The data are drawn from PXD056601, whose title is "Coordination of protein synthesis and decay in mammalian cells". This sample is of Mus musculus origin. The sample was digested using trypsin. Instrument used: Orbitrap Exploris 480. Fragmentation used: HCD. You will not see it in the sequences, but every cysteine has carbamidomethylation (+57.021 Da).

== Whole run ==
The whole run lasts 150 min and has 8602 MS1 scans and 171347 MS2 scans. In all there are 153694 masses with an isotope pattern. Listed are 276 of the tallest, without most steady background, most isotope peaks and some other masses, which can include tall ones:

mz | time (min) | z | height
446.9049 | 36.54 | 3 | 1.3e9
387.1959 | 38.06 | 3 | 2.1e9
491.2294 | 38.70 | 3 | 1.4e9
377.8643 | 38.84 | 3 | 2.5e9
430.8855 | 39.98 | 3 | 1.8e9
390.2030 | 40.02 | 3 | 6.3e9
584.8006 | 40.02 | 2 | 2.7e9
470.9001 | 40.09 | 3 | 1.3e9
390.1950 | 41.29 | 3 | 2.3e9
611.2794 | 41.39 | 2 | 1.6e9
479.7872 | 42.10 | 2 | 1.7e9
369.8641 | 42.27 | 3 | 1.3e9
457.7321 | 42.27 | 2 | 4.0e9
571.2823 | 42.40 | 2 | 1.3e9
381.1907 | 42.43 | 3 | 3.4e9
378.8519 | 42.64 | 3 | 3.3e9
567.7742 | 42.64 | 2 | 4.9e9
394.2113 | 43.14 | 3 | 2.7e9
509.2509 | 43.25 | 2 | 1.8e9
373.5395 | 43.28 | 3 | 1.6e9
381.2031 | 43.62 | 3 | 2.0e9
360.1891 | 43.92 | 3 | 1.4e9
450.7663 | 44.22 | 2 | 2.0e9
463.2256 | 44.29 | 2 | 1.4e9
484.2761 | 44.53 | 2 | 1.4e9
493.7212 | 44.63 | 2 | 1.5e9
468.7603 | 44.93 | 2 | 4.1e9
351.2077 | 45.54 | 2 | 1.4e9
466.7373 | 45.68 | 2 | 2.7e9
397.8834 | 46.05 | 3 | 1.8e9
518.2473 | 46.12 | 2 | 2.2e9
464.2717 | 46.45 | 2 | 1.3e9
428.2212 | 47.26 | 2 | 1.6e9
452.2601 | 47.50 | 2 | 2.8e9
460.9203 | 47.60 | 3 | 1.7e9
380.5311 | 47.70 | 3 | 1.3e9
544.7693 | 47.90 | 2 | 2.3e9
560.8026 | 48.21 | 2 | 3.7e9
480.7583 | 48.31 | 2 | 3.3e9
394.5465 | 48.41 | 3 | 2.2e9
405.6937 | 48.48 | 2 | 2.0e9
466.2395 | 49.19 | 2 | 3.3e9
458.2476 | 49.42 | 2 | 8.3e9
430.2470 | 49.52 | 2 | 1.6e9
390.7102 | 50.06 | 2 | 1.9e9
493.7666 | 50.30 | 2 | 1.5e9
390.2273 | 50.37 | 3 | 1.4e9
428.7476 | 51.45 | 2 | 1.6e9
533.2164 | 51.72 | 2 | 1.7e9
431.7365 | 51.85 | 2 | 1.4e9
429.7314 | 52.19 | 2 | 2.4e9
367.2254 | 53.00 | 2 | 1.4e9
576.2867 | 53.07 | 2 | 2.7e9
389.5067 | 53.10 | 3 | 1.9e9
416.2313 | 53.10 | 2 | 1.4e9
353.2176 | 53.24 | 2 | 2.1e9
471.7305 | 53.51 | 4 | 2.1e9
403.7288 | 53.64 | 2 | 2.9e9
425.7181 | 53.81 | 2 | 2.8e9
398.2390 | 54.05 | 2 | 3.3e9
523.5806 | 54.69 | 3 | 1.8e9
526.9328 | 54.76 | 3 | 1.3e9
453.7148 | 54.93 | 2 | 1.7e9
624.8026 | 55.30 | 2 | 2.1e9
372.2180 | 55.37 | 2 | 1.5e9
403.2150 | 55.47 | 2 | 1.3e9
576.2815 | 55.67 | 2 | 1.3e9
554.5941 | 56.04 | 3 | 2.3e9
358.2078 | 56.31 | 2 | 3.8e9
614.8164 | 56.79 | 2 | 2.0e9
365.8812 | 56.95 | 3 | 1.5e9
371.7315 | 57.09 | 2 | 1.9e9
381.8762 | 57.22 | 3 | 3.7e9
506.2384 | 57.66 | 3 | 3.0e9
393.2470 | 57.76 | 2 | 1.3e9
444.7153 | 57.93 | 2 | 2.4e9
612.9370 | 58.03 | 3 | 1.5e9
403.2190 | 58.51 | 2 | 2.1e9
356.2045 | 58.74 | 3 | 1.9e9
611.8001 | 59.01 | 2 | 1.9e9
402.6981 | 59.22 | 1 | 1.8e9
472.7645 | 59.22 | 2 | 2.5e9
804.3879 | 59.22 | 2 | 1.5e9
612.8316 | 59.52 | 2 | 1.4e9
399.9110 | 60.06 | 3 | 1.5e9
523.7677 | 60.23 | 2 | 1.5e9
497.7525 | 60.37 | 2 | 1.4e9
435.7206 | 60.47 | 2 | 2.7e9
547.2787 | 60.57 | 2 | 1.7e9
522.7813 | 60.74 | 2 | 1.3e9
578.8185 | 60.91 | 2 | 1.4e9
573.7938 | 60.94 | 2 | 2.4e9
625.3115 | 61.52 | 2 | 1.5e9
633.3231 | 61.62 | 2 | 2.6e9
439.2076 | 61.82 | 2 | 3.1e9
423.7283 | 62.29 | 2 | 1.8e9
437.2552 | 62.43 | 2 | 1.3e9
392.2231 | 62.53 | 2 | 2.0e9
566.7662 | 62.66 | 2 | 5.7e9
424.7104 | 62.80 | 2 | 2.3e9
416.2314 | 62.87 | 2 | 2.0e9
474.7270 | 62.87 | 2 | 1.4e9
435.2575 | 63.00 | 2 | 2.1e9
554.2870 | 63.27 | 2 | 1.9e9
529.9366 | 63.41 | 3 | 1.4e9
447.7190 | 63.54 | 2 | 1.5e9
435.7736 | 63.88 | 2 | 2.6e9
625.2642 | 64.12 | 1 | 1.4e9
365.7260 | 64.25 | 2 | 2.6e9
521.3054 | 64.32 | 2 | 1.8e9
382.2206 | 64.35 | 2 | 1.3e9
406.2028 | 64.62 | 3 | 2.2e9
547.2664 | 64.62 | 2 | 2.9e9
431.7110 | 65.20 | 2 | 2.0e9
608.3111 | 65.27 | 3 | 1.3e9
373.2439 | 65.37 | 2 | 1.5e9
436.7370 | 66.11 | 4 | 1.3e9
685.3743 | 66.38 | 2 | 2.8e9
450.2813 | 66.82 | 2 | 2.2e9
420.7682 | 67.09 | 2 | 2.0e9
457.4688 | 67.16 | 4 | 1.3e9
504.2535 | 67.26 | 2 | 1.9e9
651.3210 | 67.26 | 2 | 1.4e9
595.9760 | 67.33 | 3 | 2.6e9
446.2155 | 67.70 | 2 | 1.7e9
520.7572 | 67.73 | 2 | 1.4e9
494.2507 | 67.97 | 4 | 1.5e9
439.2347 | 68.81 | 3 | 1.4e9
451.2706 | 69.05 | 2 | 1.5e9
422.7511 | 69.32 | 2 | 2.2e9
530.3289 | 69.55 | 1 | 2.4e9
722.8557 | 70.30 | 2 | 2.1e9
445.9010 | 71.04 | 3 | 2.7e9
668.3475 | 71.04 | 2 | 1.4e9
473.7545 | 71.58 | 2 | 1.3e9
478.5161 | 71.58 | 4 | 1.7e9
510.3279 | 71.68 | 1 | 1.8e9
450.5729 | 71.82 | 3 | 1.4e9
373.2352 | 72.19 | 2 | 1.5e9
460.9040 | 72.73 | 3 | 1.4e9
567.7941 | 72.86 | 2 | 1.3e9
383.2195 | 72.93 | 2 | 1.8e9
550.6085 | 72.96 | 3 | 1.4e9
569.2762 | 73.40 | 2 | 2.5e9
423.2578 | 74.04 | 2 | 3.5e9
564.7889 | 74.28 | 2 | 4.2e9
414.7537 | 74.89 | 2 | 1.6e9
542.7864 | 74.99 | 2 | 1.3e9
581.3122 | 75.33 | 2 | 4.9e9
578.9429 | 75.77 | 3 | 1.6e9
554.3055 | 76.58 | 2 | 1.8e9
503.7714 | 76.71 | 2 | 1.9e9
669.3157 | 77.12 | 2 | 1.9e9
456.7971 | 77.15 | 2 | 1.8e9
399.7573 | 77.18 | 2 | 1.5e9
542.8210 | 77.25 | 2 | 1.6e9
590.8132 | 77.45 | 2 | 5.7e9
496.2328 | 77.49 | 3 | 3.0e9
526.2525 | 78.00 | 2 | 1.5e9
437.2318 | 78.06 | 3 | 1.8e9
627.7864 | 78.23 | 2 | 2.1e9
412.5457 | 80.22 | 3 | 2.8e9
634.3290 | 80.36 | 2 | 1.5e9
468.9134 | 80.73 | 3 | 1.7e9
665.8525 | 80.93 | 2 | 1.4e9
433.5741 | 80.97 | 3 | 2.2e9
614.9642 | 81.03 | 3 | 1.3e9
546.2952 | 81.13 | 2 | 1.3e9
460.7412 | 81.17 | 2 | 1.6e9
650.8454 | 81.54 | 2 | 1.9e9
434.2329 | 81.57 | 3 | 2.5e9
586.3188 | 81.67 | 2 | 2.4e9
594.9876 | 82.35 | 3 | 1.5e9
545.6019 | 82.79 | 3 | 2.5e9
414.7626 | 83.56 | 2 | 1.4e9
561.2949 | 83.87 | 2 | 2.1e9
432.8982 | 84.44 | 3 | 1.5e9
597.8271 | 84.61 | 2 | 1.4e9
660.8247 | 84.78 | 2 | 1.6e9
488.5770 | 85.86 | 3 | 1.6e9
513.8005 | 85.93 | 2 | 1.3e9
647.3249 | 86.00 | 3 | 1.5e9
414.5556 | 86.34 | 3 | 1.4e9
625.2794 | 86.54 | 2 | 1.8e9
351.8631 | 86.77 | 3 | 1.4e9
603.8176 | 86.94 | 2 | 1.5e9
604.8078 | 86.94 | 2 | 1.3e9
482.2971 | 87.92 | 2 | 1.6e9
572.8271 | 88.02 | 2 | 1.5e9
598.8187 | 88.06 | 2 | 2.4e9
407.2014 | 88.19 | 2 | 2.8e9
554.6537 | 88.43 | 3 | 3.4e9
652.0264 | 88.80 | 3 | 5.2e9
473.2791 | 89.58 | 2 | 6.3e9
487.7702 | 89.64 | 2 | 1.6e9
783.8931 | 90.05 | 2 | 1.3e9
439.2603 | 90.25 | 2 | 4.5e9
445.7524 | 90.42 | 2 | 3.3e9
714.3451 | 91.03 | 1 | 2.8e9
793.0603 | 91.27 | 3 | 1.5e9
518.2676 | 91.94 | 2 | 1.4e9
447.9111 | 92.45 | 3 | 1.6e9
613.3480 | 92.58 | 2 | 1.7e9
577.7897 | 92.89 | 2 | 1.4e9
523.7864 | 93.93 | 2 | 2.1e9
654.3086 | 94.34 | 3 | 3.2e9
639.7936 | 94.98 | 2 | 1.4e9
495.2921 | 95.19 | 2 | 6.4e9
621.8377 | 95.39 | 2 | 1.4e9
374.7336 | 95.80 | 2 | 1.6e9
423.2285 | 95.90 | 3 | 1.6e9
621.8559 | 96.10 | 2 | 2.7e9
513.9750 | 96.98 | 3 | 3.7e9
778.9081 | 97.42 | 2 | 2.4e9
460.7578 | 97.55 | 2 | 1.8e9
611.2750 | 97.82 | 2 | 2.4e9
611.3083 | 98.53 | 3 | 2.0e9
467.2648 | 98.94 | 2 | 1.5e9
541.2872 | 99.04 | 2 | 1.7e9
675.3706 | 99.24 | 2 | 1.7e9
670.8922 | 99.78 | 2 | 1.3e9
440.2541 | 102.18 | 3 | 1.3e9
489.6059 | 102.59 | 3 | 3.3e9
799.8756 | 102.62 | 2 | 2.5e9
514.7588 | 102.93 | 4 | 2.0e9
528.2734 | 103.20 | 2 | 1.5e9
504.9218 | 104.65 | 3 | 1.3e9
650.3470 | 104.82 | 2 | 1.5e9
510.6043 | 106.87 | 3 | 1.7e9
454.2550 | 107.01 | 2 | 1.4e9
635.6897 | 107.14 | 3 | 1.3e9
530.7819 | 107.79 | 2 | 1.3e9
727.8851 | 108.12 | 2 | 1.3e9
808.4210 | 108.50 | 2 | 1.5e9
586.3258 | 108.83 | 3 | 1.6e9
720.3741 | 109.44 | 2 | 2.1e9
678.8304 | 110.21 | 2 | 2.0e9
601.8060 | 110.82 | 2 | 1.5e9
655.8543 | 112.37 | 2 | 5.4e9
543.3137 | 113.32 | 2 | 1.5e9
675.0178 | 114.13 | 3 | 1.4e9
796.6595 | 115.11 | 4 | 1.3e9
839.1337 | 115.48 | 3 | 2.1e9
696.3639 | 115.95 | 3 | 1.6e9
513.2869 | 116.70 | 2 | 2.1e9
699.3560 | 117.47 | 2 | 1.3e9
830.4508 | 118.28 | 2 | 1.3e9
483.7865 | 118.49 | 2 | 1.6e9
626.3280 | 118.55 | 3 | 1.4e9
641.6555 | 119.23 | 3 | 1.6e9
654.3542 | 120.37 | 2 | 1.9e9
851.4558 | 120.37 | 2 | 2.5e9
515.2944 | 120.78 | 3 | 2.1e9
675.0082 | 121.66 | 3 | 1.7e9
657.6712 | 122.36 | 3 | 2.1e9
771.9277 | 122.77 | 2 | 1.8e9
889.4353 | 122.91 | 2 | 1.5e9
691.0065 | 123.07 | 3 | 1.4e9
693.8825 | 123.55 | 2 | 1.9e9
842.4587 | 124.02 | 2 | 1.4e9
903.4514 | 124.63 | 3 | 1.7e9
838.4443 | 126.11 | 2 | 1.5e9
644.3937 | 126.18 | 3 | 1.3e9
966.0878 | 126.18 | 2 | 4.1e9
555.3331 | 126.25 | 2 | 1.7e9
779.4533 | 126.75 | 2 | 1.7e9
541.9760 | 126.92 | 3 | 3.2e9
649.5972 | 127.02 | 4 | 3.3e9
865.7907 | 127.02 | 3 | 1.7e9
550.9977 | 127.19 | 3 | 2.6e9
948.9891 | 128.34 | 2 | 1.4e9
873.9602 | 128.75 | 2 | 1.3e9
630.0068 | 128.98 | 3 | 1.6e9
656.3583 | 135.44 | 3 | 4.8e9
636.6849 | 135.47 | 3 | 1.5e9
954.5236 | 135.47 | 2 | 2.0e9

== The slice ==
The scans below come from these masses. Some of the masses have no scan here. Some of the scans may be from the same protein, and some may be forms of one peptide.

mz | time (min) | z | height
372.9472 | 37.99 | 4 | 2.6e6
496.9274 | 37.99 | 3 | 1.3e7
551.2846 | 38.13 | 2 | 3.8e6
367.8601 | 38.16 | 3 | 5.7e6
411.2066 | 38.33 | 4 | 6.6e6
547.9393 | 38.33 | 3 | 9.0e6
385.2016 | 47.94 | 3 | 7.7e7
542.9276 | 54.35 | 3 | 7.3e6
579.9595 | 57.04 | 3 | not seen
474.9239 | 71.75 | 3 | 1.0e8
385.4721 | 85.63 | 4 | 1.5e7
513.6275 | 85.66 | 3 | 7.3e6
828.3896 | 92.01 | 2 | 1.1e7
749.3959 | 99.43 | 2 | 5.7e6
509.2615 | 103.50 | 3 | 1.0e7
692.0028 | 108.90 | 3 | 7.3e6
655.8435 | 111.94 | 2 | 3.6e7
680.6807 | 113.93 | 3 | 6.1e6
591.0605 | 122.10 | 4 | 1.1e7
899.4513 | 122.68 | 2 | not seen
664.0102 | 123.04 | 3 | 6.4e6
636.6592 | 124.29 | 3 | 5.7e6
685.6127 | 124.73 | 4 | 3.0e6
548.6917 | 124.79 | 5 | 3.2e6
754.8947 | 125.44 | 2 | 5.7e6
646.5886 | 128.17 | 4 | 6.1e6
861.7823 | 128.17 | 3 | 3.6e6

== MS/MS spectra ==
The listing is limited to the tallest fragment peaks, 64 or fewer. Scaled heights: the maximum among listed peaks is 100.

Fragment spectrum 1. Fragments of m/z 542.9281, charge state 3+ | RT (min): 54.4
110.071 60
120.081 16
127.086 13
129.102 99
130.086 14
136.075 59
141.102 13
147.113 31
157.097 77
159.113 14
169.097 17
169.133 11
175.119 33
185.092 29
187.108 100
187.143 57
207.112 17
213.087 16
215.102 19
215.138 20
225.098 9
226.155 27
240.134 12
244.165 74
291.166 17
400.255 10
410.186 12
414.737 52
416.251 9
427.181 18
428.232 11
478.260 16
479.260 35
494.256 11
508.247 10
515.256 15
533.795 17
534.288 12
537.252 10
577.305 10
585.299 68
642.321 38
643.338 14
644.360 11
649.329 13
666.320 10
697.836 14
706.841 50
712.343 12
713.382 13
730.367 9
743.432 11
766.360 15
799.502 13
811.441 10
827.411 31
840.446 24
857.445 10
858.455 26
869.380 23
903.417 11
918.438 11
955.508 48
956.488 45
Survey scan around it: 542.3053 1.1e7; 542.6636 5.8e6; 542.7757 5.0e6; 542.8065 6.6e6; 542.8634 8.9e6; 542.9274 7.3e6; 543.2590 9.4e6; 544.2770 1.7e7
Fragment annotation: y1 +R 175.119, y7++ 414.737, y8++ +E 479.260, y10++ +PD 585.299, y11++ +N 642.321, y12++ +E 706.841, b2 +DV 215.102, y7-NH3 811.441, y12-H2O++ 697.836, a2 187.108, parent-NH3+++ 537.252
Candidates:
* DVENPDEPREGITR | highly likely
Source protein: a variant or close relative of Rab3 GTPase-activating protein non-catalytic subunit (Rab3gap2, Q8BMG7)
Likely co-fragmented peptide: KPDVDITAPK, charge 2, m/z 542.30; its peaks: y1 147.113, b2 226.155, y2 244.165, y4 416.251, y6 644.360, y7 743.432, b8 840.446, y8 858.455, y9 955.508

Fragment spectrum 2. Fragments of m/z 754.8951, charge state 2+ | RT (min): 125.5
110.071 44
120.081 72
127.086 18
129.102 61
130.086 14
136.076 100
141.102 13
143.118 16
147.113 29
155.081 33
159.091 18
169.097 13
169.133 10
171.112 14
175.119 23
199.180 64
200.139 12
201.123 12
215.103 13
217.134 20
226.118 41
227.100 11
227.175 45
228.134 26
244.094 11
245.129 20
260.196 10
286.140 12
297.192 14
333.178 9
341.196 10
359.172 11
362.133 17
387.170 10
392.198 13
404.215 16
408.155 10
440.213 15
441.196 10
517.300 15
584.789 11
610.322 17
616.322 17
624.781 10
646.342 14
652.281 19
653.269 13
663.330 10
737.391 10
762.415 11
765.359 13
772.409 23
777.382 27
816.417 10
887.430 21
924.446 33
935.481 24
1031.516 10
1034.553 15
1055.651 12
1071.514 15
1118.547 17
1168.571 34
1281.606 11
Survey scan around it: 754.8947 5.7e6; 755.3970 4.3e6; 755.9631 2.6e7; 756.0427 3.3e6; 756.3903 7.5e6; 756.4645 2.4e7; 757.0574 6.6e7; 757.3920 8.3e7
Fragment annotation: y1 +K 147.113, y3 +AD 333.178, y4 +A 404.215, y5 +I 517.300, y6 +E 646.342, y7 +M 777.382, y8 +F 924.446, y9 +F 1071.514, y10 +P 1168.571, y10++ 584.789, b2 +IL 227.175, y1-H2O 129.102, y1-NH3 130.086, a2 199.180, int(NPF) 359.172, int(PFF) 392.198, int(PFFME) 652.281, int(PFFMEI) 765.359, imm(F) 120.081
Candidates:
* ILNPFFMEIAADK | almost certain
Source protein: CMP-N-acetylneuraminate-beta-galactosamide-alpha-2,3-sialyltransferase 4 (St3gal4, Q91Y74)
Likely co-fragmented peptide: GPAVGIDLGTTYSCVGVFQHGK, charge 3, m/z 755.04; its peaks: b2 155.081, b3 226.118, y3 341.196, b7 610.322, y5 616.322, y7 772.409, y9 1031.516, y10 1118.547, y11 1281.606

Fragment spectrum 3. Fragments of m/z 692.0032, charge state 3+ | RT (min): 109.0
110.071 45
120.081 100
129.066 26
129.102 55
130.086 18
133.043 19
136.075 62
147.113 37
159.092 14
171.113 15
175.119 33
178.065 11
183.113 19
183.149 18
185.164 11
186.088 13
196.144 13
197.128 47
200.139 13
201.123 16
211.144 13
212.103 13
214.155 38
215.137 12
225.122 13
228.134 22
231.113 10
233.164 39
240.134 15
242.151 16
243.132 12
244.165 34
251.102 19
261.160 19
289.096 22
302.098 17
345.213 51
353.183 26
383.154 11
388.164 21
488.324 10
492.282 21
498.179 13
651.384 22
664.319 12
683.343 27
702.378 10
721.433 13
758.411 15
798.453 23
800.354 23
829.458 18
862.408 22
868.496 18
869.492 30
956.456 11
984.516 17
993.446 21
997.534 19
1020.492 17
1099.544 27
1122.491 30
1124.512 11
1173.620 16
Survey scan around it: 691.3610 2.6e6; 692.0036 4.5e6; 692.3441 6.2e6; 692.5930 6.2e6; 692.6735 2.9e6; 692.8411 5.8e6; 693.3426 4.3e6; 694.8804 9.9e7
Fragment annotation: y1 +K 147.113, y3 +PT 345.213, y4 +F 492.282, y6 +TK 721.433, y7 +F 868.496, y8 +E 997.534, b2 +QI 242.151, y1-H2O 129.102, y1-NH3 130.086, b2-NH3 225.122, b3-NH3 353.183, b7-H2O 800.354, a2 214.155, int(ADD) 302.098, imm(F) 120.081
Candidates:
* QIQFADDMQEFTKFPTK | highly likely
Source protein: S-adenosylhomocysteine hydrolase-like protein 1 (Ahcyl1, Q80SW1)

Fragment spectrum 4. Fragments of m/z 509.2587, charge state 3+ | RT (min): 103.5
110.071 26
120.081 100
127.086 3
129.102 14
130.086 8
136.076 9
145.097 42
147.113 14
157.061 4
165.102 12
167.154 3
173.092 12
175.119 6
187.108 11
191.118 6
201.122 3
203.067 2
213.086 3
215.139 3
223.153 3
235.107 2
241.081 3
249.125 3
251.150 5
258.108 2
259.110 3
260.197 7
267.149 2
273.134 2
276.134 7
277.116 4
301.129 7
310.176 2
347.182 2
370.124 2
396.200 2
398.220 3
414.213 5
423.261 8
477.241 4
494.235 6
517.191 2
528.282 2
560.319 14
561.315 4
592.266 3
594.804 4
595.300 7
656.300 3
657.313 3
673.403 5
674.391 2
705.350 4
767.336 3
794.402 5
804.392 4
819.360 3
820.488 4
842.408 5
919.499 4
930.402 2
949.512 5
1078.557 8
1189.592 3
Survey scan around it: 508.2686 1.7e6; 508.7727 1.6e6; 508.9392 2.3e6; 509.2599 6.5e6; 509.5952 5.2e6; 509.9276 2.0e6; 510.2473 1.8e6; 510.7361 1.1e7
Fragment annotation: y1 +K 147.113, y2 +L 260.197, y3 +Y 423.261, y4 +H 560.319, y5 +I 673.403, y7 +EF 949.512, y8 +E 1078.557, b2 +TA 173.092, y1-H2O 129.102, y1-NH3 130.086, y9-NH3 1189.592, y9-H2O++ 594.804, y9-NH3++ 595.300, a2 145.097, int(IH-CO) 223.153, int(EF-CO) 249.125, int(IH) 251.150, int(QE) 258.108, int(HY-CO) 273.134, int(FQ) 276.134, int(EF) 277.116, int(HY) 301.129, int(FIH) 398.220, int(IHY) 414.213, imm(H) 110.071, imm(F) 120.081, imm(Y) 136.076
Candidates:
* TAFQEEFIHYLK | almost certain
Source protein: Non-SMC condensin I complex, subunit G (Ncapg, E9PWG6)
Likely co-fragmented peptide: SDFFELLSNHHLDSQSR, charge 4, m/z 508.74; its peaks: y1 175.119, b2 203.067, y4 477.241, y5 592.266, y6 705.350, y7 842.408

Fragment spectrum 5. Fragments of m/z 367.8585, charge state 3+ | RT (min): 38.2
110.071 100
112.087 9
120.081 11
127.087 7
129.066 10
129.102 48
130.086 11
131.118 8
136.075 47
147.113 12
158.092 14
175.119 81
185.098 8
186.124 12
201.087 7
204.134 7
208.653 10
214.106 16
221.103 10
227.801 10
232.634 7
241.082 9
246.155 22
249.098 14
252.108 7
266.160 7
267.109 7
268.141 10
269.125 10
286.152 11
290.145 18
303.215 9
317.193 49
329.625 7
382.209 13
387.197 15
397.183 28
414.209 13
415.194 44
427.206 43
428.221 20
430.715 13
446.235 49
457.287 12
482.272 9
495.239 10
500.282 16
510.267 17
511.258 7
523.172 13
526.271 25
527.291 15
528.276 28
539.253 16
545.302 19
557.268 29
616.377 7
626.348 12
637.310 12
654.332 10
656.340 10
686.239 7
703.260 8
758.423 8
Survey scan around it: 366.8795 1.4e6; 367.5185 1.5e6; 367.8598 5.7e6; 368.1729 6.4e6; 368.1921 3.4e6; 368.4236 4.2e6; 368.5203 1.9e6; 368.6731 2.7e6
Fragment annotation: y1 +R 175.119, y2 +A 246.155, y3 +A 317.193, y4 +E 446.235, b2 +ER 286.152, b3 +E 415.194, b4 +L 528.276, b5 +Q 656.340, y1-NH3 158.092, y4-H2O 428.221, y5-NH3 557.268, b2-H2O 268.141, b2-NH3 269.125, b3-H2O 397.183, b4-H2O 510.267, b4-NH3 511.258, a3 387.197, a4 500.282, int(RELQ) 527.291, imm(R-NH3) 112.087
Candidates:
* ERELQEAAR | almost certain
Source protein: Drebrin-like protein (Dbnl, Q62418)

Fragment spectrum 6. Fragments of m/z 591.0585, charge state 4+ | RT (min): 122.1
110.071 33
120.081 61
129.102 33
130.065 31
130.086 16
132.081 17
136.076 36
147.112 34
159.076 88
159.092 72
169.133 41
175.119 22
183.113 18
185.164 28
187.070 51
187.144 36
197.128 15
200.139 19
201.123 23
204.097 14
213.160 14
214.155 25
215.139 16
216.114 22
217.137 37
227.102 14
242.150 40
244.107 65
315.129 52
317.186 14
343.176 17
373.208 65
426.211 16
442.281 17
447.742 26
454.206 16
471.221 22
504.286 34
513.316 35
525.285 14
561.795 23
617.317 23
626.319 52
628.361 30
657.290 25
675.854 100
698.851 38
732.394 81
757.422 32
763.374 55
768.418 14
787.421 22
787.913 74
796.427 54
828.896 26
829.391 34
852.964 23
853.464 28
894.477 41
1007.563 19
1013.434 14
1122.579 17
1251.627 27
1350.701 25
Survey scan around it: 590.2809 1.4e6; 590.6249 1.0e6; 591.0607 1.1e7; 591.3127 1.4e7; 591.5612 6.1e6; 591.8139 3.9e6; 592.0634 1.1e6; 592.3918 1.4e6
Fragment annotation: y1 +K 147.112, y3 +PE 373.208, y6 +ERV 757.422, y7 +H 894.477, y7++ 447.742, y8 +L 1007.563, y8++ 504.286, y9 +D 1122.579, y9++ 561.795, y10 +E 1251.627, y10++ 626.319, y11 +V 1350.701, y11++ 675.854, y12++ +I 732.394, y13++ +Q 796.427, y14++ +I 852.964, b2 +DA 187.070, b3 +Q 315.129, b5 +VG 471.221, b6 +W 657.290, y1-H2O 129.102, y1-NH3 130.086, y10-H2O++ 617.317, y13-H2O++ 787.421, y13-NH3++ 787.913, a2 159.076, int(VP-CO) 169.133, int(IV-CO) 185.164, int(VP) 197.128, int(IV) 213.160, int(IQ-CO) 214.155, int(GW-CO) 216.114, int(PE) 227.102, int(IQ) 242.150, int(GW) 244.107, int(VGW) 343.176, imm(H) 110.071, imm(W) 159.092, y14++ 13C 853.464
Candidates:
* DAQVGWIQIVEDLHERVPEK | almost certain
Source protein: Rab3 GTPase-activating protein non-catalytic subunit (Rab3gap2, Q8BMG7)

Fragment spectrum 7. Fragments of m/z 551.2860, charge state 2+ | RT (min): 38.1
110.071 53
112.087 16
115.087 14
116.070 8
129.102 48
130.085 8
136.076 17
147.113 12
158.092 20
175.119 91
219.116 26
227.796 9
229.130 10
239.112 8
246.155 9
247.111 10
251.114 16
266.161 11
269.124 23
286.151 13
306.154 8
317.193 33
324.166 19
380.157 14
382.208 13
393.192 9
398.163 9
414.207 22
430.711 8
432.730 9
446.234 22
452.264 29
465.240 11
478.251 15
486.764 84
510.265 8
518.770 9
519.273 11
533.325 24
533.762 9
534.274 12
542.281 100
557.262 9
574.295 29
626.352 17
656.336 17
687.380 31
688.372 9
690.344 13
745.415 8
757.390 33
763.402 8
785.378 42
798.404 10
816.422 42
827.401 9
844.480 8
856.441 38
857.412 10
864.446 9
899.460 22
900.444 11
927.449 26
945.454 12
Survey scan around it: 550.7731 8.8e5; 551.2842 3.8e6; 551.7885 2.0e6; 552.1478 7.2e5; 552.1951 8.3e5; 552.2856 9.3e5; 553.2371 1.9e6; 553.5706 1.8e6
The same neutral mass as scan 5, in a different charge state and at about the same time. Recurring here: that scan's b2, b5, y1, y2, y3 and y4.
Fragment annotation: y1 +R 175.119, y2 +A 246.155, y3 +A 317.193, y4 +E 446.234, y5 +Q 574.295, y6 +L 687.380, y7 +E 816.422, y8++ +R 486.764, b2 +ER 286.151, b5 +ELQ 656.336, b6 +E 785.378, b6++ 393.192, b8 +AA 927.449, y1-NH3 158.092, y2-NH3 229.130, y5-NH3 557.262, y7-H2O 798.404, y8-NH3++ 478.251, b2-NH3 269.124, b3-NH3 398.163, b4-H2O 510.265, a8 899.460, parent-H2O++ 542.281, imm(R-NH3) 112.087
Candidates:
* ERELQEAAR | almost certain
Source protein: Drebrin-like protein (Dbnl, Q62418)

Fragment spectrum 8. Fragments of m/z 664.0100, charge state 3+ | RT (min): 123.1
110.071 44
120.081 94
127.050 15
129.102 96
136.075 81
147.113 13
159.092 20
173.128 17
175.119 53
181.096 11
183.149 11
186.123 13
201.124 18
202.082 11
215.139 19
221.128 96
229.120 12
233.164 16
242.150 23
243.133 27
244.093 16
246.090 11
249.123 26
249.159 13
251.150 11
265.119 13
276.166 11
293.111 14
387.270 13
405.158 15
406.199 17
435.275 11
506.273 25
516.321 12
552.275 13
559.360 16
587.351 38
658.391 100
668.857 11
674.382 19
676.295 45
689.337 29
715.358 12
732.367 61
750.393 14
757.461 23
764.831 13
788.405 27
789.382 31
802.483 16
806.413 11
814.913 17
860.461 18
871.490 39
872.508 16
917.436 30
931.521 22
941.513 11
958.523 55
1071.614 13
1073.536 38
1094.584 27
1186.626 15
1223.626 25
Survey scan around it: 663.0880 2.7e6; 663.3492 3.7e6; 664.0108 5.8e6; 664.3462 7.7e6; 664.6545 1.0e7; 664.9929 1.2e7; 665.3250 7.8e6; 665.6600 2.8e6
Fragment annotation: y1 +R 175.119, y5 559.360, y6 +D 674.382, y7 +K 802.483, y8 +E 931.521, y9 +Y 1094.584, y10 +E 1223.626, y11++ +L 668.857, y12++ +Y 750.393, y13++ +E 814.913, b2 +TF 249.123, a2 221.128, int(LEY) 406.199, imm(F) 120.081, imm(Y) 136.075
Candidates:
* TFLEYLEYEKDALSIR | almost certain
Source protein: Rab3 GTPase-activating protein non-catalytic subunit (Rab3gap2, Q8BMG7)
Likely co-fragmented peptide: MNGFIDQIDGIVHFETR, charge 3, m/z 664.66; its peaks: b2 246.090, y2 276.166, y4 552.275, y5 689.337, y6 788.405, y9 1073.536, y10 1186.626

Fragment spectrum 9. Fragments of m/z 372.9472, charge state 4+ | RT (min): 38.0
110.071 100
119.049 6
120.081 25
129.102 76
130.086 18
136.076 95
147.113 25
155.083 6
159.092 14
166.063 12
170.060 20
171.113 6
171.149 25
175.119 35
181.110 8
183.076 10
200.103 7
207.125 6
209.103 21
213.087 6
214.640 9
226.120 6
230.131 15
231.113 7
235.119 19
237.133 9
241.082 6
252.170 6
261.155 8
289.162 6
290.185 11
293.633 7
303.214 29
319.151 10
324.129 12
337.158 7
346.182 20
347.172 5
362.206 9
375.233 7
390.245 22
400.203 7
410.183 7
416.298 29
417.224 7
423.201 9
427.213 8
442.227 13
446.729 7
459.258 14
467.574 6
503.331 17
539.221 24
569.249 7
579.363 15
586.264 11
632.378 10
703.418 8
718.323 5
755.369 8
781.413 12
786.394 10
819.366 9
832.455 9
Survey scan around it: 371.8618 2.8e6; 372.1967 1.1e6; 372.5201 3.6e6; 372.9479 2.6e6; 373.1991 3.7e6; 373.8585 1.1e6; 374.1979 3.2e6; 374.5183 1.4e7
Fragment annotation: y1 +K 147.113, y2 +R 303.214, y3 +S 390.245, y4 +L 503.331, y4++ 252.170, y5 +E 632.378, y6 +A 703.418, y7 +E 832.455, b2 +AQ 200.103, y1-H2O 129.102, y1-NH3 130.086, b2-NH3 183.076
Candidates:
* AQEEAKEAELSRK | almost certain
Source protein: DnaJ homolog subfamily C member 9 (Dnajc9, Q91WN1)

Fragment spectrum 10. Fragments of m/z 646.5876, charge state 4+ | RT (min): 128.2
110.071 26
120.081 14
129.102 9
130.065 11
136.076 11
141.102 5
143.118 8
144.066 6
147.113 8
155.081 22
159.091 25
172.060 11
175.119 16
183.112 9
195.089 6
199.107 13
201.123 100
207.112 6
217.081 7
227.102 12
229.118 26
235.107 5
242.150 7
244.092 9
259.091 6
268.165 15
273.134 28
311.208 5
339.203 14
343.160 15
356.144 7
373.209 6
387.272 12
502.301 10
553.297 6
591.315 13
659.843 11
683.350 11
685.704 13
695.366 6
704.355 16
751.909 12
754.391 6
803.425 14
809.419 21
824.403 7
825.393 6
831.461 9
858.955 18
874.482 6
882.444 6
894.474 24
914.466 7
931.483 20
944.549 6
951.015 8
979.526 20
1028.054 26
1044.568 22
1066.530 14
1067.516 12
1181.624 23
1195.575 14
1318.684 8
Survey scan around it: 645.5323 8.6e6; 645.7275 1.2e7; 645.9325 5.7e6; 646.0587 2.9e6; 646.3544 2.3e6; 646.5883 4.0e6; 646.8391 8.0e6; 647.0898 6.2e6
Fragment annotation: y1 +R 175.119, y3 +VI 387.272, y4 +D 502.301, y6 +SD 704.355, y7 +V 803.425, y8 +Q 931.483, y9 +L 1044.568, y10 +H 1181.624, y10++ 591.315, y11 +H 1318.684, y11++ 659.843, y12++ +A 695.366, y13++ +L 751.909, y14++ +D 809.419, y15++ +V 858.955, y16++ +A 894.474, y17++ +L 951.015, y18++ +G 979.526, y19++ +P 1028.054, y19+++ 685.704, b2 +DL 229.118, b3 +N 343.160, y8-NH3 914.466, b16-NH3++ 882.444, a2 201.123, int(PG) 155.081, int(LQ) 242.150, int(PGL) 268.165, int(PGLA) 339.203, int(PGLAVD) 553.297, imm(H) 110.071, imm(W) 159.091
Candidates:
* DLNWPGLAVDLAHHLQVSDDVIR | almost certain
Source protein: Rab3 GTPase-activating protein non-catalytic subunit (Rab3gap2, Q8BMG7)

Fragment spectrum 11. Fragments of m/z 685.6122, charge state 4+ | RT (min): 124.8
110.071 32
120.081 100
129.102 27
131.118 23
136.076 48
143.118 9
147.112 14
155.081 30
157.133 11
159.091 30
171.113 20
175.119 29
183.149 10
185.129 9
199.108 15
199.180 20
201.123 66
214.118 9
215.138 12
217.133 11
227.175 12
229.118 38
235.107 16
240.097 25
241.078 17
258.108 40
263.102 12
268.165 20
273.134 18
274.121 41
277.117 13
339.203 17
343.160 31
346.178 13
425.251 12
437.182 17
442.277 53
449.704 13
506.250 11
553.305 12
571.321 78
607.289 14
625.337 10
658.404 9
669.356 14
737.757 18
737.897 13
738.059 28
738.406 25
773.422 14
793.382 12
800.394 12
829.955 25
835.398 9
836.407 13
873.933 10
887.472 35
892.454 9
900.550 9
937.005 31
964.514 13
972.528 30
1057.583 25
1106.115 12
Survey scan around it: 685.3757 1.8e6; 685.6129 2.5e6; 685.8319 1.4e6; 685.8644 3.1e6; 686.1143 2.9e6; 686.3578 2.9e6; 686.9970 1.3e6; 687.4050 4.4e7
Relative to scan 10, the neutral mass is about 156.10 Da heavier. The peaks in common include that scan's b2, b3 and y1. Shifted by that mass, divided by the ion's charge: that scan's y4 to 658.404 (y5 here), y10++ to 669.356 (y11++ here), y11++ to 737.897 (y12++ here), y13++ to 829.955 (y14++ here), y14++ to 887.472 (y15++ here).
Fragment annotation: y1 +R 175.119, y5 658.404, y6 +D 773.422, y11++ 669.356, y12++ +H 737.897, y14++ +LA 829.955, y15++ +D 887.472, y16++ +V 937.005, y17++ +A 972.528, y19++ +GL 1057.583, y20++ +P 1106.115, b2 +DL 229.118, b3 +N 343.160, a2 201.123, int(PGL) 268.165, int(PGLA) 339.203, imm(H) 110.071, imm(W) 159.091
Candidates:
* DLNWPGLAVDLAHHLQVSDDVIRR | almost certain
Source protein: Rab3 GTPase-activating protein non-catalytic subunit (Rab3gap2, Q8BMG7)

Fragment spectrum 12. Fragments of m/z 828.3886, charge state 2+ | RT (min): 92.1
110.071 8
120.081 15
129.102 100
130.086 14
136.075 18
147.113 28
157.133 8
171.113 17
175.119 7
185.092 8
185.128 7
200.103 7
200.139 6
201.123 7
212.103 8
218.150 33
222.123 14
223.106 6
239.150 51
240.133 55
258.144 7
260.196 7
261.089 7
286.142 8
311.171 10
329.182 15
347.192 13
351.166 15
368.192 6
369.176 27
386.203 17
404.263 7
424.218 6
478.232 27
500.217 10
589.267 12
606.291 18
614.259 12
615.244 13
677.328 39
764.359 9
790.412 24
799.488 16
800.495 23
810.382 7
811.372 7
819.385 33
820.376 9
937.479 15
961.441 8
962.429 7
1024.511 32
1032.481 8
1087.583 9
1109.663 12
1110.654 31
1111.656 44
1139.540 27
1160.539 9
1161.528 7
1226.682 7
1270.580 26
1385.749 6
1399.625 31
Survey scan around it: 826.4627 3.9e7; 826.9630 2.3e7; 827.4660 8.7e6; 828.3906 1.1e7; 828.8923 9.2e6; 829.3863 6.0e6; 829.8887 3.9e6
Fragment annotation: y1 +K 147.113, y2 +A 218.150, y3 +E 347.192, y4 +M 478.232, y5 +Q 606.291, y6 +A 677.328, y7 +L 790.412, y8 +F 937.479, y9 +S 1024.511, y10 +D 1139.540, y11 +M 1270.580, y12 +E 1399.625, y13++ +K 764.359, b3 +QKE 386.203, y1-H2O 129.102, y1-NH3 130.086, y2-H2O 200.139, y2-NH3 201.123, y3-H2O 329.182, y5-NH3 589.267, b2-H2O 239.150, b2-NH3 240.133, b3-H2O 368.192, b3-NH3 369.176, b4-NH3 500.217, b5-H2O 614.259, b5-NH3 615.244, b8-H2O 961.441, b8-NH3 962.429, b9-H2O 1032.481, b10-H2O 1160.539, b10-NH3 1161.528, parent-H2O++ 819.385, int(LA-CO) 157.133, int(LA) 185.128, int(AQ) 200.103, int(KE) 258.144, int(EM) 261.089, imm(F) 120.081
Candidates:
* QKEMDSFLAQMEAK | almost certain
Source protein: DnaJ homolog subfamily C member 9 (Dnajc9, Q91WN1)

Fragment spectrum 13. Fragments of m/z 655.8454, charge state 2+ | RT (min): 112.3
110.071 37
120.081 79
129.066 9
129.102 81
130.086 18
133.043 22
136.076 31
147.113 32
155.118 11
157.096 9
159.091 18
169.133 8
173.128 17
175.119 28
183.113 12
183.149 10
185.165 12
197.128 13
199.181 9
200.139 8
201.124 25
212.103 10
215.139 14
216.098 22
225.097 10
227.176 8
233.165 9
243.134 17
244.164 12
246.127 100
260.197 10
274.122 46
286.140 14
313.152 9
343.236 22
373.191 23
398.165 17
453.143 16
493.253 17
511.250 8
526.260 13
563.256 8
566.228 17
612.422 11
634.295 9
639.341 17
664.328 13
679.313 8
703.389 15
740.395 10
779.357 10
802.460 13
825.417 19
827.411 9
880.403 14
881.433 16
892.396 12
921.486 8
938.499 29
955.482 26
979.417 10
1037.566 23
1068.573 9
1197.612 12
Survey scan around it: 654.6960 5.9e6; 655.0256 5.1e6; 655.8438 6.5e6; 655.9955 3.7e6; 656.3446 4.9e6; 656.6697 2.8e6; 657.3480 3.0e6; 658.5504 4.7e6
Fragment annotation: y1 +K 147.113, y2 +L 260.197, y6 825.417, y7 +L 938.499, y8 +V 1037.566, b2 +CL 274.122, b3 +V 373.191, y1-H2O 129.102, y1-NH3 130.086, a1 133.043, a2 246.127, int(CYE) 453.143, int(LCYE) 566.228, imm(Y) 136.076
Candidates:
* CLVLCYELLK | almost certain
Source protein: Non-SMC condensin I complex, subunit G (Ncapg, E9PWG6)

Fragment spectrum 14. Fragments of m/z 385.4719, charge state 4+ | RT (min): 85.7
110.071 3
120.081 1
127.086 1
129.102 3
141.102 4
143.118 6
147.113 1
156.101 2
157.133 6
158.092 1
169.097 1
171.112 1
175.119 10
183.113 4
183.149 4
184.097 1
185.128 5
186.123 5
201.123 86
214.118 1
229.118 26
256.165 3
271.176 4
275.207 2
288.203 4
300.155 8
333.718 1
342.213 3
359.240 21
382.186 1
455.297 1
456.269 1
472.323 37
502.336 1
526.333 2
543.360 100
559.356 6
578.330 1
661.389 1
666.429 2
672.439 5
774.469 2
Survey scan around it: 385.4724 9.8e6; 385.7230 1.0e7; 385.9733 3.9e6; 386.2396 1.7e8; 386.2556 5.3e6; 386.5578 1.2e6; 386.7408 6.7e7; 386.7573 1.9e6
Fragment annotation: y1 +K 147.113, y2 +K 275.207, y6 661.389, y7 +L 774.469, y8++ +H 456.269, y10++ +PF 578.330, b2 +AV 171.112, y1-H2O 129.102, a2 143.118, imm(H) 110.071, imm(F) 120.081
Candidates:
* AVNVPFHLALSDKK | highly likely
Source protein: Rab3 GTPase-activating protein non-catalytic subunit (Rab3gap2, Q8BMG7)

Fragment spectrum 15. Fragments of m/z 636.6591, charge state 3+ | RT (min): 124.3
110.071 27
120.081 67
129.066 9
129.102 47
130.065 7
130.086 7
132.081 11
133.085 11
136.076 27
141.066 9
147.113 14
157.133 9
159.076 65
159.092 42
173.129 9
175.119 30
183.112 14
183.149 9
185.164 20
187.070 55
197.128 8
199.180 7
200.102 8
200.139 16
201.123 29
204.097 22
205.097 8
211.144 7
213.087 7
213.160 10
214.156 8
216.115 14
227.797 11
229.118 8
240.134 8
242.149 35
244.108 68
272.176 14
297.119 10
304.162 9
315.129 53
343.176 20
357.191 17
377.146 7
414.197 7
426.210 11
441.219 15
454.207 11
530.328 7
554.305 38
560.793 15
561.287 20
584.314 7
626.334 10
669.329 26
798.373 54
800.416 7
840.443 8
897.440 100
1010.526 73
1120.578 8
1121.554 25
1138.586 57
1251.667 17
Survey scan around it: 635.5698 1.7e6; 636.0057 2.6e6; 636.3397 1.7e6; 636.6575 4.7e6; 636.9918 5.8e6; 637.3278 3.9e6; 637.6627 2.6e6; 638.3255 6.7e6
Relative to scan 6, this peptide measures about 453.25 Da lighter. The peaks in common include that scan's b2 and b3. Moved by the same mass: that scan's y7 to 441.219 (y3 here), y8 to 554.305 (y4 here), y9 to 669.329 (y5 here), y10 to 798.373 (y6 here), y11 to 897.440 (y7 here).
Fragment annotation: y1 +R 175.119, y2 +E 304.162, y3 +H 441.219, y4 +L 554.305, y5 +D 669.329, y6 +E 798.373, y7 +V 897.440, y8 +I 1010.526, y9 +Q 1138.586, y10 +I 1251.667, y10++ 626.334, b2 +DA 187.070, b3 +Q 315.129, b4 +V 414.197, y9-H2O 1120.578, y9-NH3 1121.554, y9-H2O++ 560.793, y9-NH3++ 561.287, b3-H2O 297.119, a2 159.076, int(IV-CO) 185.164, int(AQ) 200.102, int(VE-CO) 201.123, int(IV) 213.160, int(IQ-CO) 214.156, int(GW-CO) 216.115, int(VE) 229.118, int(IQ) 242.149, int(GW) 244.108, int(VGW) 343.176, int(GWI) 357.191, imm(H) 110.071, imm(W) 159.092
Candidates:
* DAQVGWIQIVEDLHER | almost certain
Source protein: Rab3 GTPase-activating protein non-catalytic subunit (Rab3gap2, Q8BMG7)

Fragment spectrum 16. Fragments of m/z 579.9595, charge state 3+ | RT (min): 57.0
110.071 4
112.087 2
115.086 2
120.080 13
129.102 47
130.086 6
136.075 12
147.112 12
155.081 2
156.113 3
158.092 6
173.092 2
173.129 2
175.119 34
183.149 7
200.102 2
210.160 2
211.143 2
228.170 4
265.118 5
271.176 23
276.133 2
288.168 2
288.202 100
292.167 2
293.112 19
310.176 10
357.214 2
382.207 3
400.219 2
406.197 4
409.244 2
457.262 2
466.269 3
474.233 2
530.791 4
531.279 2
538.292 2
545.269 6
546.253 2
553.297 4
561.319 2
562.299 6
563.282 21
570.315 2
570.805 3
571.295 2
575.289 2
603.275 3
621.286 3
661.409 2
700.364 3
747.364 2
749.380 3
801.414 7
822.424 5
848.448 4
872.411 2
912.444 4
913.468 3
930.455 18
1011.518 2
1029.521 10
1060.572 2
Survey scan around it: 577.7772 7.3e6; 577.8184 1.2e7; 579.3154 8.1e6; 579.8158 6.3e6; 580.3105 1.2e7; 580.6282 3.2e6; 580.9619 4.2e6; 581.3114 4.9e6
Fragment annotation: y1 +K 147.112, y7 822.424, y10++ +AQQ 575.289, y1-H2O 129.102, y1-NH3 130.086, b5-H2O 571.295, a2 173.092, imm(H) 110.071, imm(F) 120.080
Candidates:
* EAFQLAQQPHQNQAK | about even
Source protein: Non-SMC condensin I complex, subunit G (Ncapg, E9PWG6), if the peptide is right

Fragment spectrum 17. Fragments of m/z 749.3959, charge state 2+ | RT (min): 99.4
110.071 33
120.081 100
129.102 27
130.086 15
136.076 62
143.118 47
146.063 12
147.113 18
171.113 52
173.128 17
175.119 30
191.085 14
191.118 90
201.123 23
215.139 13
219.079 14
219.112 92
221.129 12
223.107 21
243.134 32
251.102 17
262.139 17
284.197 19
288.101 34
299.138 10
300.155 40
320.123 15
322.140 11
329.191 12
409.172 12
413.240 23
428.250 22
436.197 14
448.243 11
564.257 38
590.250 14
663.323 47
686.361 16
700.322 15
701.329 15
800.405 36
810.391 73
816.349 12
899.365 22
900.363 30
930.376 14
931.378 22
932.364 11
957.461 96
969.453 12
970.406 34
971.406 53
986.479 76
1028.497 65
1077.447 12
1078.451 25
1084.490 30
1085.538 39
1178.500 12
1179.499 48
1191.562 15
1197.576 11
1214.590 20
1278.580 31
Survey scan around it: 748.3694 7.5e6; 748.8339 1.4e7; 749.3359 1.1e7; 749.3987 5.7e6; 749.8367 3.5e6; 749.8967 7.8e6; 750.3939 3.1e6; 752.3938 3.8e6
Fragment annotation: y1 +R 175.119, y3 +GP 329.191, y6 +TQQ 686.361, y7 +N 800.405, y8 +W 986.479, y9 +V 1085.538, y10 +E 1214.590, b2 +GI 171.113, b3 +L 284.197, b4 +E 413.240, y8-NH3 969.453, y10-NH3 1197.576, a2 143.118
Candidates:
* GILEVWNTQQGPR | almost certain
Source protein: Rab3 GTPase-activating protein non-catalytic subunit (Rab3gap2, Q8BMG7)

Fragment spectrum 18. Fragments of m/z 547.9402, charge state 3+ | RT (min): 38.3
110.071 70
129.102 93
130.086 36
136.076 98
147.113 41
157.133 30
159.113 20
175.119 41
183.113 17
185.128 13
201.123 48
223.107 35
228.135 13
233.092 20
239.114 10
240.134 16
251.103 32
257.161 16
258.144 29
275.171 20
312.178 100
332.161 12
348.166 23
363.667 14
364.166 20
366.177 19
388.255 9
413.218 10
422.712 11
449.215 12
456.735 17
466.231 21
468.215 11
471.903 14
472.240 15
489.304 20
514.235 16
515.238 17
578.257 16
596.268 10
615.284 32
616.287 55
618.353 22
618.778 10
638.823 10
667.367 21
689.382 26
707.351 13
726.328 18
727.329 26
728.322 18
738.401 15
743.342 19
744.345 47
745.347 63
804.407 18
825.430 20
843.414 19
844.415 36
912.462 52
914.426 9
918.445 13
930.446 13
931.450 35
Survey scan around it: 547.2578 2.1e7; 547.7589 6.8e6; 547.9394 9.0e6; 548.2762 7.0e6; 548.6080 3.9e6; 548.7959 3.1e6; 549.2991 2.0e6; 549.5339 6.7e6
Fragment annotation: y1 +K 147.113, y2 +Q 275.171, y3 +L 388.255, y4 +T 489.304, y6 +AE 689.382, y7 +D 804.407, y8 +N 918.445, y11++ +TEK 638.823, y12++ +H 707.351, y12+++ 471.903, b3 +EVH 366.177, b5 +TE 596.268, y1-H2O 129.102, y1-NH3 130.086, y2-H2O 257.161, y2-NH3 258.144, b3-H2O 348.166, b4-H2O 449.215, b5-H2O 578.257, b8-H2O++ 468.215, b11-H2O++ 618.778, a2 201.123, int(ETLQ) 472.240, imm(H) 110.071
Candidates:
* EVHTEKNDAETLQK | almost certain
Source protein: Non-SMC condensin I complex, subunit G (Ncapg, E9PWG6)
Likely co-fragmented peptide: ALSSAGQHVAR, charge 2, m/z 548.80; its peaks: y1 175.119, b2 185.128, y6 667.367, y7 738.401, y8 825.430, y9 912.462

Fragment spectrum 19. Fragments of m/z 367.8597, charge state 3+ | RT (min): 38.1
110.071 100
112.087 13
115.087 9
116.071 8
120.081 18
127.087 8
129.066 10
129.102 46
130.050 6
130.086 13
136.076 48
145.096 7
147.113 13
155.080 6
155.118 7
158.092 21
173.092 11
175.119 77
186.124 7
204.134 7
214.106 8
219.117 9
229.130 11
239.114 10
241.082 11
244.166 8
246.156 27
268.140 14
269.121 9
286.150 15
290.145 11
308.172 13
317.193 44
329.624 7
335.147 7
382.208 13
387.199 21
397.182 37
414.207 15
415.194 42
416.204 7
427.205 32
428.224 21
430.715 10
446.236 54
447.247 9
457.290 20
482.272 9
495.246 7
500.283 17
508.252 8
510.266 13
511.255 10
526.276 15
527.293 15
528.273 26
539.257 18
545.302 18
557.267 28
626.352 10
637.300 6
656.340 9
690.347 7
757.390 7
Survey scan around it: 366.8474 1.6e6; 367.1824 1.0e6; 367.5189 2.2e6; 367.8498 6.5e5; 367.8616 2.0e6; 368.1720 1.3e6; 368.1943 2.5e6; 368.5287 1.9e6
The same neutral mass as scan 7, at another charge and at about the same time. Shared peaks include that scan's b2, b5, y1, y2, y3 and y4.
Fragment annotation: y1 +R 175.119, y2 +A 246.156, y3 +A 317.193, y4 +E 446.236, b2 +ER 286.150, b3 +E 415.194, b4 +L 528.273, b5 +Q 656.340, y1-NH3 158.092, y2-NH3 229.130, y4-H2O 428.224, y5-NH3 557.267, b2-H2O 268.140, b2-NH3 269.121, b3-H2O 397.182, b4-H2O 510.266, b4-NH3 511.255, a3 387.199, a4 500.283, int(RELQ) 527.293, imm(R-NH3) 112.087
Candidates:
* ERELQEAAR | almost certain
Source protein: Drebrin-like protein (Dbnl, Q62418)

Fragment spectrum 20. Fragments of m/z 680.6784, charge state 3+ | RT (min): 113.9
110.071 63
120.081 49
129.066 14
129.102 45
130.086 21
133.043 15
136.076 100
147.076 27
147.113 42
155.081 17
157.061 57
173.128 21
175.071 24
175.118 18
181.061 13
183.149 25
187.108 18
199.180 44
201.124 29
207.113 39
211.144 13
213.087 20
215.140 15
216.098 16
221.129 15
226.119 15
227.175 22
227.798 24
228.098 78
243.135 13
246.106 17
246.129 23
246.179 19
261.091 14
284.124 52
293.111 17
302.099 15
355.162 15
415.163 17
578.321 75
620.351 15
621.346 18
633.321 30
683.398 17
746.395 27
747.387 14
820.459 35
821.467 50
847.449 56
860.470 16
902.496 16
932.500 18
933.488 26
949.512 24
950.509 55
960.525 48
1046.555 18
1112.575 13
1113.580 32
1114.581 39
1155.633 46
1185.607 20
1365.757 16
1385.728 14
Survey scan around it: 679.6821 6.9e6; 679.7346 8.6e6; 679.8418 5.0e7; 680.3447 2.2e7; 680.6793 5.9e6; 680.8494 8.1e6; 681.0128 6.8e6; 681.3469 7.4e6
Fragment annotation: y1 +K 147.113, y8 902.496, y11 +PGV 1155.633, y11++ 578.321, y13 +PL 1365.757, y13++ 683.398, b2 +[Acetyl]-SM 261.091, y1-H2O 129.102, y1-NH3 130.086, y2-NH3 201.124
Candidates:
* [Acetyl]-SMPDAMPLPGVGEELKQAK | highly likely
Source protein: S-adenosylhomocysteine hydrolase-like protein 1 (Ahcyl1, Q80SW1)

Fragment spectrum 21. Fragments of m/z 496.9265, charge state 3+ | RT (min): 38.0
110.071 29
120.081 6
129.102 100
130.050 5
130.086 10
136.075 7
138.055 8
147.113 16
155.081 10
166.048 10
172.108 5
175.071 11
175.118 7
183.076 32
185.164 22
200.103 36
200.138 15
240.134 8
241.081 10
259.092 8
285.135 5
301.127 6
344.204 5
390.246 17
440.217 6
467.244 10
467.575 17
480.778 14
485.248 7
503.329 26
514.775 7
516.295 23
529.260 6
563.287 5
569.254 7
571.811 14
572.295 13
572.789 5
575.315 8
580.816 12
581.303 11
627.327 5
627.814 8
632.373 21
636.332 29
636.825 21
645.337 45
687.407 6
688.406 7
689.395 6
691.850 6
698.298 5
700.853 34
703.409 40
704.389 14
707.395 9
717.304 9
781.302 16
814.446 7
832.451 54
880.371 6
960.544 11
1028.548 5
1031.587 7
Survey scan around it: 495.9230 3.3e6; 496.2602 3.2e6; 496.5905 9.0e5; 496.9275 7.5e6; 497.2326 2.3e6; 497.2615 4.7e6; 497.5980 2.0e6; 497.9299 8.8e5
The same neutral mass as scan 9, in a different charge state and at about the same time. Shared peaks include that scan's b2, y1, y3, y4, y5, y6 and y7.
Fragment annotation: y1 +K 147.113, y3 +SR 390.246, y4 +L 503.329, y5 +E 632.373, y6 +A 703.409, y7 +E 832.451, y8 +K 960.544, y8++ 480.778, y9 +A 1031.587, y9++ 516.295, y10++ +E 580.816, y11++ +E 645.337, b2 +AQ 200.103, y1-H2O 129.102, y1-NH3 130.086, y7-H2O 814.446, y10-H2O++ 571.811, y11-H2O++ 636.332, y11-NH3++ 636.825, y12-NH3++ 700.853, b2-NH3 183.076, a2 172.108, int(AK) 200.138, int(EE-H2O) 241.081, int(EE) 259.092
Candidates:
* AQEEAKEAELSRK | almost certain
Source protein: DnaJ homolog subfamily C member 9 (Dnajc9, Q91WN1)

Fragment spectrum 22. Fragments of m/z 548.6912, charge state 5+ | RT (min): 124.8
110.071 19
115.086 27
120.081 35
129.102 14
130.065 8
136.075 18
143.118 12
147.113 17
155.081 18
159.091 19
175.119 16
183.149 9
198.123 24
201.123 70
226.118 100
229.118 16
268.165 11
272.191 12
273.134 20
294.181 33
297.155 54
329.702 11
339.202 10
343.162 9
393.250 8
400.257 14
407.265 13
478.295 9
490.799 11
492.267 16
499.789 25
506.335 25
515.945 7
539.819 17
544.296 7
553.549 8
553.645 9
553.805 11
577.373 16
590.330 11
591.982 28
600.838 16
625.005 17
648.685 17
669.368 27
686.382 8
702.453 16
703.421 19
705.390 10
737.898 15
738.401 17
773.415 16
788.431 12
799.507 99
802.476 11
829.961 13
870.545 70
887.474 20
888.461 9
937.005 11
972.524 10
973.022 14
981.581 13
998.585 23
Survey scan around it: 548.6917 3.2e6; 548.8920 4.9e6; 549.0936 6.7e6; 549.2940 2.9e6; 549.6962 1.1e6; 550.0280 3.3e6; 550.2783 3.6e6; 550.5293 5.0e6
Same neutral mass as scan 11, at another charge and at about the same time. The peaks in common include scan 11's b3, y1, y11++, y12++, y14++, y15++, y16++ and y17++.
Fragment annotation: y1 +R 175.119, y4++ +VIR 272.191, y5++ +D 329.702, y9++ 544.296, y10++ +L 600.838, y11++ +H 669.368, y12++ +H 737.898, y12+++ 492.267, y13+++ +A 515.945, y14++ +L 829.961, y14+++ 553.645, y15++ +D 887.474, y15+++ 591.982, y16++ +V 937.005, y16+++ 625.005, y17++ +A 972.524, y17+++ 648.685, y18+++ +L 686.382, y19+++ +G 705.390, b2 +DL 229.118, b3 +N 343.162, a2 201.123, int(PGL) 268.165, int(PGLA) 339.202, imm(H) 110.071, imm(W) 159.091, y12++ 13C 738.401, y17++ 13C 973.022
Candidates:
* DLNWPGLAVDLAHHLQVSDDVIRR | almost certain
Source protein: Rab3 GTPase-activating protein non-catalytic subunit (Rab3gap2, Q8BMG7)

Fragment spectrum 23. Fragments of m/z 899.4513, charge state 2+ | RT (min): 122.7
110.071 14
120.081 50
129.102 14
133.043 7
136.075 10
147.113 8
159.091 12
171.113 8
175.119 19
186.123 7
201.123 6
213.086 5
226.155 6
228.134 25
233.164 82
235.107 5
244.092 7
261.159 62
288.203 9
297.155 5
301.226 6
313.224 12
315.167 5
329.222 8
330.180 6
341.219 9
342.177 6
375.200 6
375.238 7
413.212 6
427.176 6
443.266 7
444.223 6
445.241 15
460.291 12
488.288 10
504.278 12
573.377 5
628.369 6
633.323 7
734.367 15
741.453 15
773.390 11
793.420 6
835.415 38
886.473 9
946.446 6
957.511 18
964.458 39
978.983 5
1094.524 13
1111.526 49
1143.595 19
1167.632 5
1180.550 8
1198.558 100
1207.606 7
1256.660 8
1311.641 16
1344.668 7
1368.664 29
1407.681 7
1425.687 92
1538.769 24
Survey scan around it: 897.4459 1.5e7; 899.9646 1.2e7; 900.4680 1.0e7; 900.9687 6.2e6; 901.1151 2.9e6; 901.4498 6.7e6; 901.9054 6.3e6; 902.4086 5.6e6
Fragment annotation: y1 +R 175.119, y2 +L 288.203, y7 793.420, y9 +WD 1094.524, y10 +I 1207.606, y11 +H 1344.668, b2 +EN 244.092, imm(H) 110.071, imm(F) 120.081, imm(W) 159.091
Candidates:
* ENPIHIWDAFTGELR | highly likely
Source protein: Telomerase Cajal body protein 1 (Wrap53, Q8VC51)
Likely co-fragmented peptide: LFIGGLSFETTEESLR, charge 2, m/z 899.96; its peaks: b2 261.159, b5 488.288, y4 504.278, y5 633.323, y6 734.367, y7 835.415, y8 964.458, y9 1111.526, y10 1198.558, y11 1311.641, y12 1368.664, y13 1425.687, y14 1538.769

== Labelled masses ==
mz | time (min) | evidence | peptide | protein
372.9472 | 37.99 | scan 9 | AQEEAKEAELSRK | Dnajc9
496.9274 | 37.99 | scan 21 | AQEEAKEAELSRK | Dnajc9
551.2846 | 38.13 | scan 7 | ERELQEAAR | Dbnl
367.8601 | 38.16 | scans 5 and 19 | ERELQEAAR | Dbnl
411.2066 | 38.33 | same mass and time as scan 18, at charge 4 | EVHTEKNDAETLQK | Ncapg
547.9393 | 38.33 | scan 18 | EVHTEKNDAETLQK | Ncapg
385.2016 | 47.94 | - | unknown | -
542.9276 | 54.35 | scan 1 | DVENPDEPREGITR | a variant or close relative of Rab3gap2
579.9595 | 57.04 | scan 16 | EAFQLAQQPHQNQAK (uncertain) | Ncapg, if the peptide is right
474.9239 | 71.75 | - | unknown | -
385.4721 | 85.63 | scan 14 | AVNVPFHLALSDKK | Rab3gap2
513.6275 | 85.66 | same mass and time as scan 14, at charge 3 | AVNVPFHLALSDKK | Rab3gap2
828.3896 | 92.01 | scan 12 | QKEMDSFLAQMEAK | Dnajc9
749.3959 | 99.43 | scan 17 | GILEVWNTQQGPR | Rab3gap2
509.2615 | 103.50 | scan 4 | TAFQEEFIHYLK | Ncapg
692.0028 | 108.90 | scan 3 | QIQFADDMQEFTKFPTK | Ahcyl1
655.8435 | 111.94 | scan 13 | CLVLCYELLK | Ncapg
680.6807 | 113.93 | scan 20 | [Acetyl]-SMPDAMPLPGVGEELKQAK | Ahcyl1
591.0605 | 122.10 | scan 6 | DAQVGWIQIVEDLHERVPEK | Rab3gap2
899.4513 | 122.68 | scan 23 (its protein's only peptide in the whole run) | ENPIHIWDAFTGELR | Wrap53 (rests on one peptide)
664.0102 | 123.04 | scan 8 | TFLEYLEYEKDALSIR | Rab3gap2
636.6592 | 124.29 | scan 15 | DAQVGWIQIVEDLHER | Rab3gap2
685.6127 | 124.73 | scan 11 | DLNWPGLAVDLAHHLQVSDDVIRR | Rab3gap2
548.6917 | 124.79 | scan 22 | DLNWPGLAVDLAHHLQVSDDVIRR | Rab3gap2
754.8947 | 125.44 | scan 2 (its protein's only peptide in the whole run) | ILNPFFMEIAADK | St3gal4 (rests on one peptide)
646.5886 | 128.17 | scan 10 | DLNWPGLAVDLAHHLQVSDDVIR | Rab3gap2
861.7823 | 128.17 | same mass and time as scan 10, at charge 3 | DLNWPGLAVDLAHHLQVSDDVIR | Rab3gap2

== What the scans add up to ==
- Scans 1, 6, 8, 10, 11, 14, 15, 17 and 22: 8 peptides of Rab3 GTPase-activating protein non-catalytic subunit (Rab3gap2, Q8BMG7) or of its close relatives.
- Scans 3 and 20: 2 peptides of S-adenosylhomocysteine hydrolase-like protein 1 (Ahcyl1, Q80SW1). These scans cover residues 2-20 and 41-57 of its 530 residues.
- Scans 4, 13 and 18: 3 peptides of Non-SMC condensin I complex, subunit G (Ncapg, E9PWG6). These scans cover residues 42-53 and 544-567 of its 1004 residues. Scan 16 may belong here too.
- Scans 9, 12 and 21: 2 peptides of DnaJ homolog subfamily C member 9 (Dnajc9, Q91WN1). These scans cover residues 193-205 and 228-241 of its 259 residues.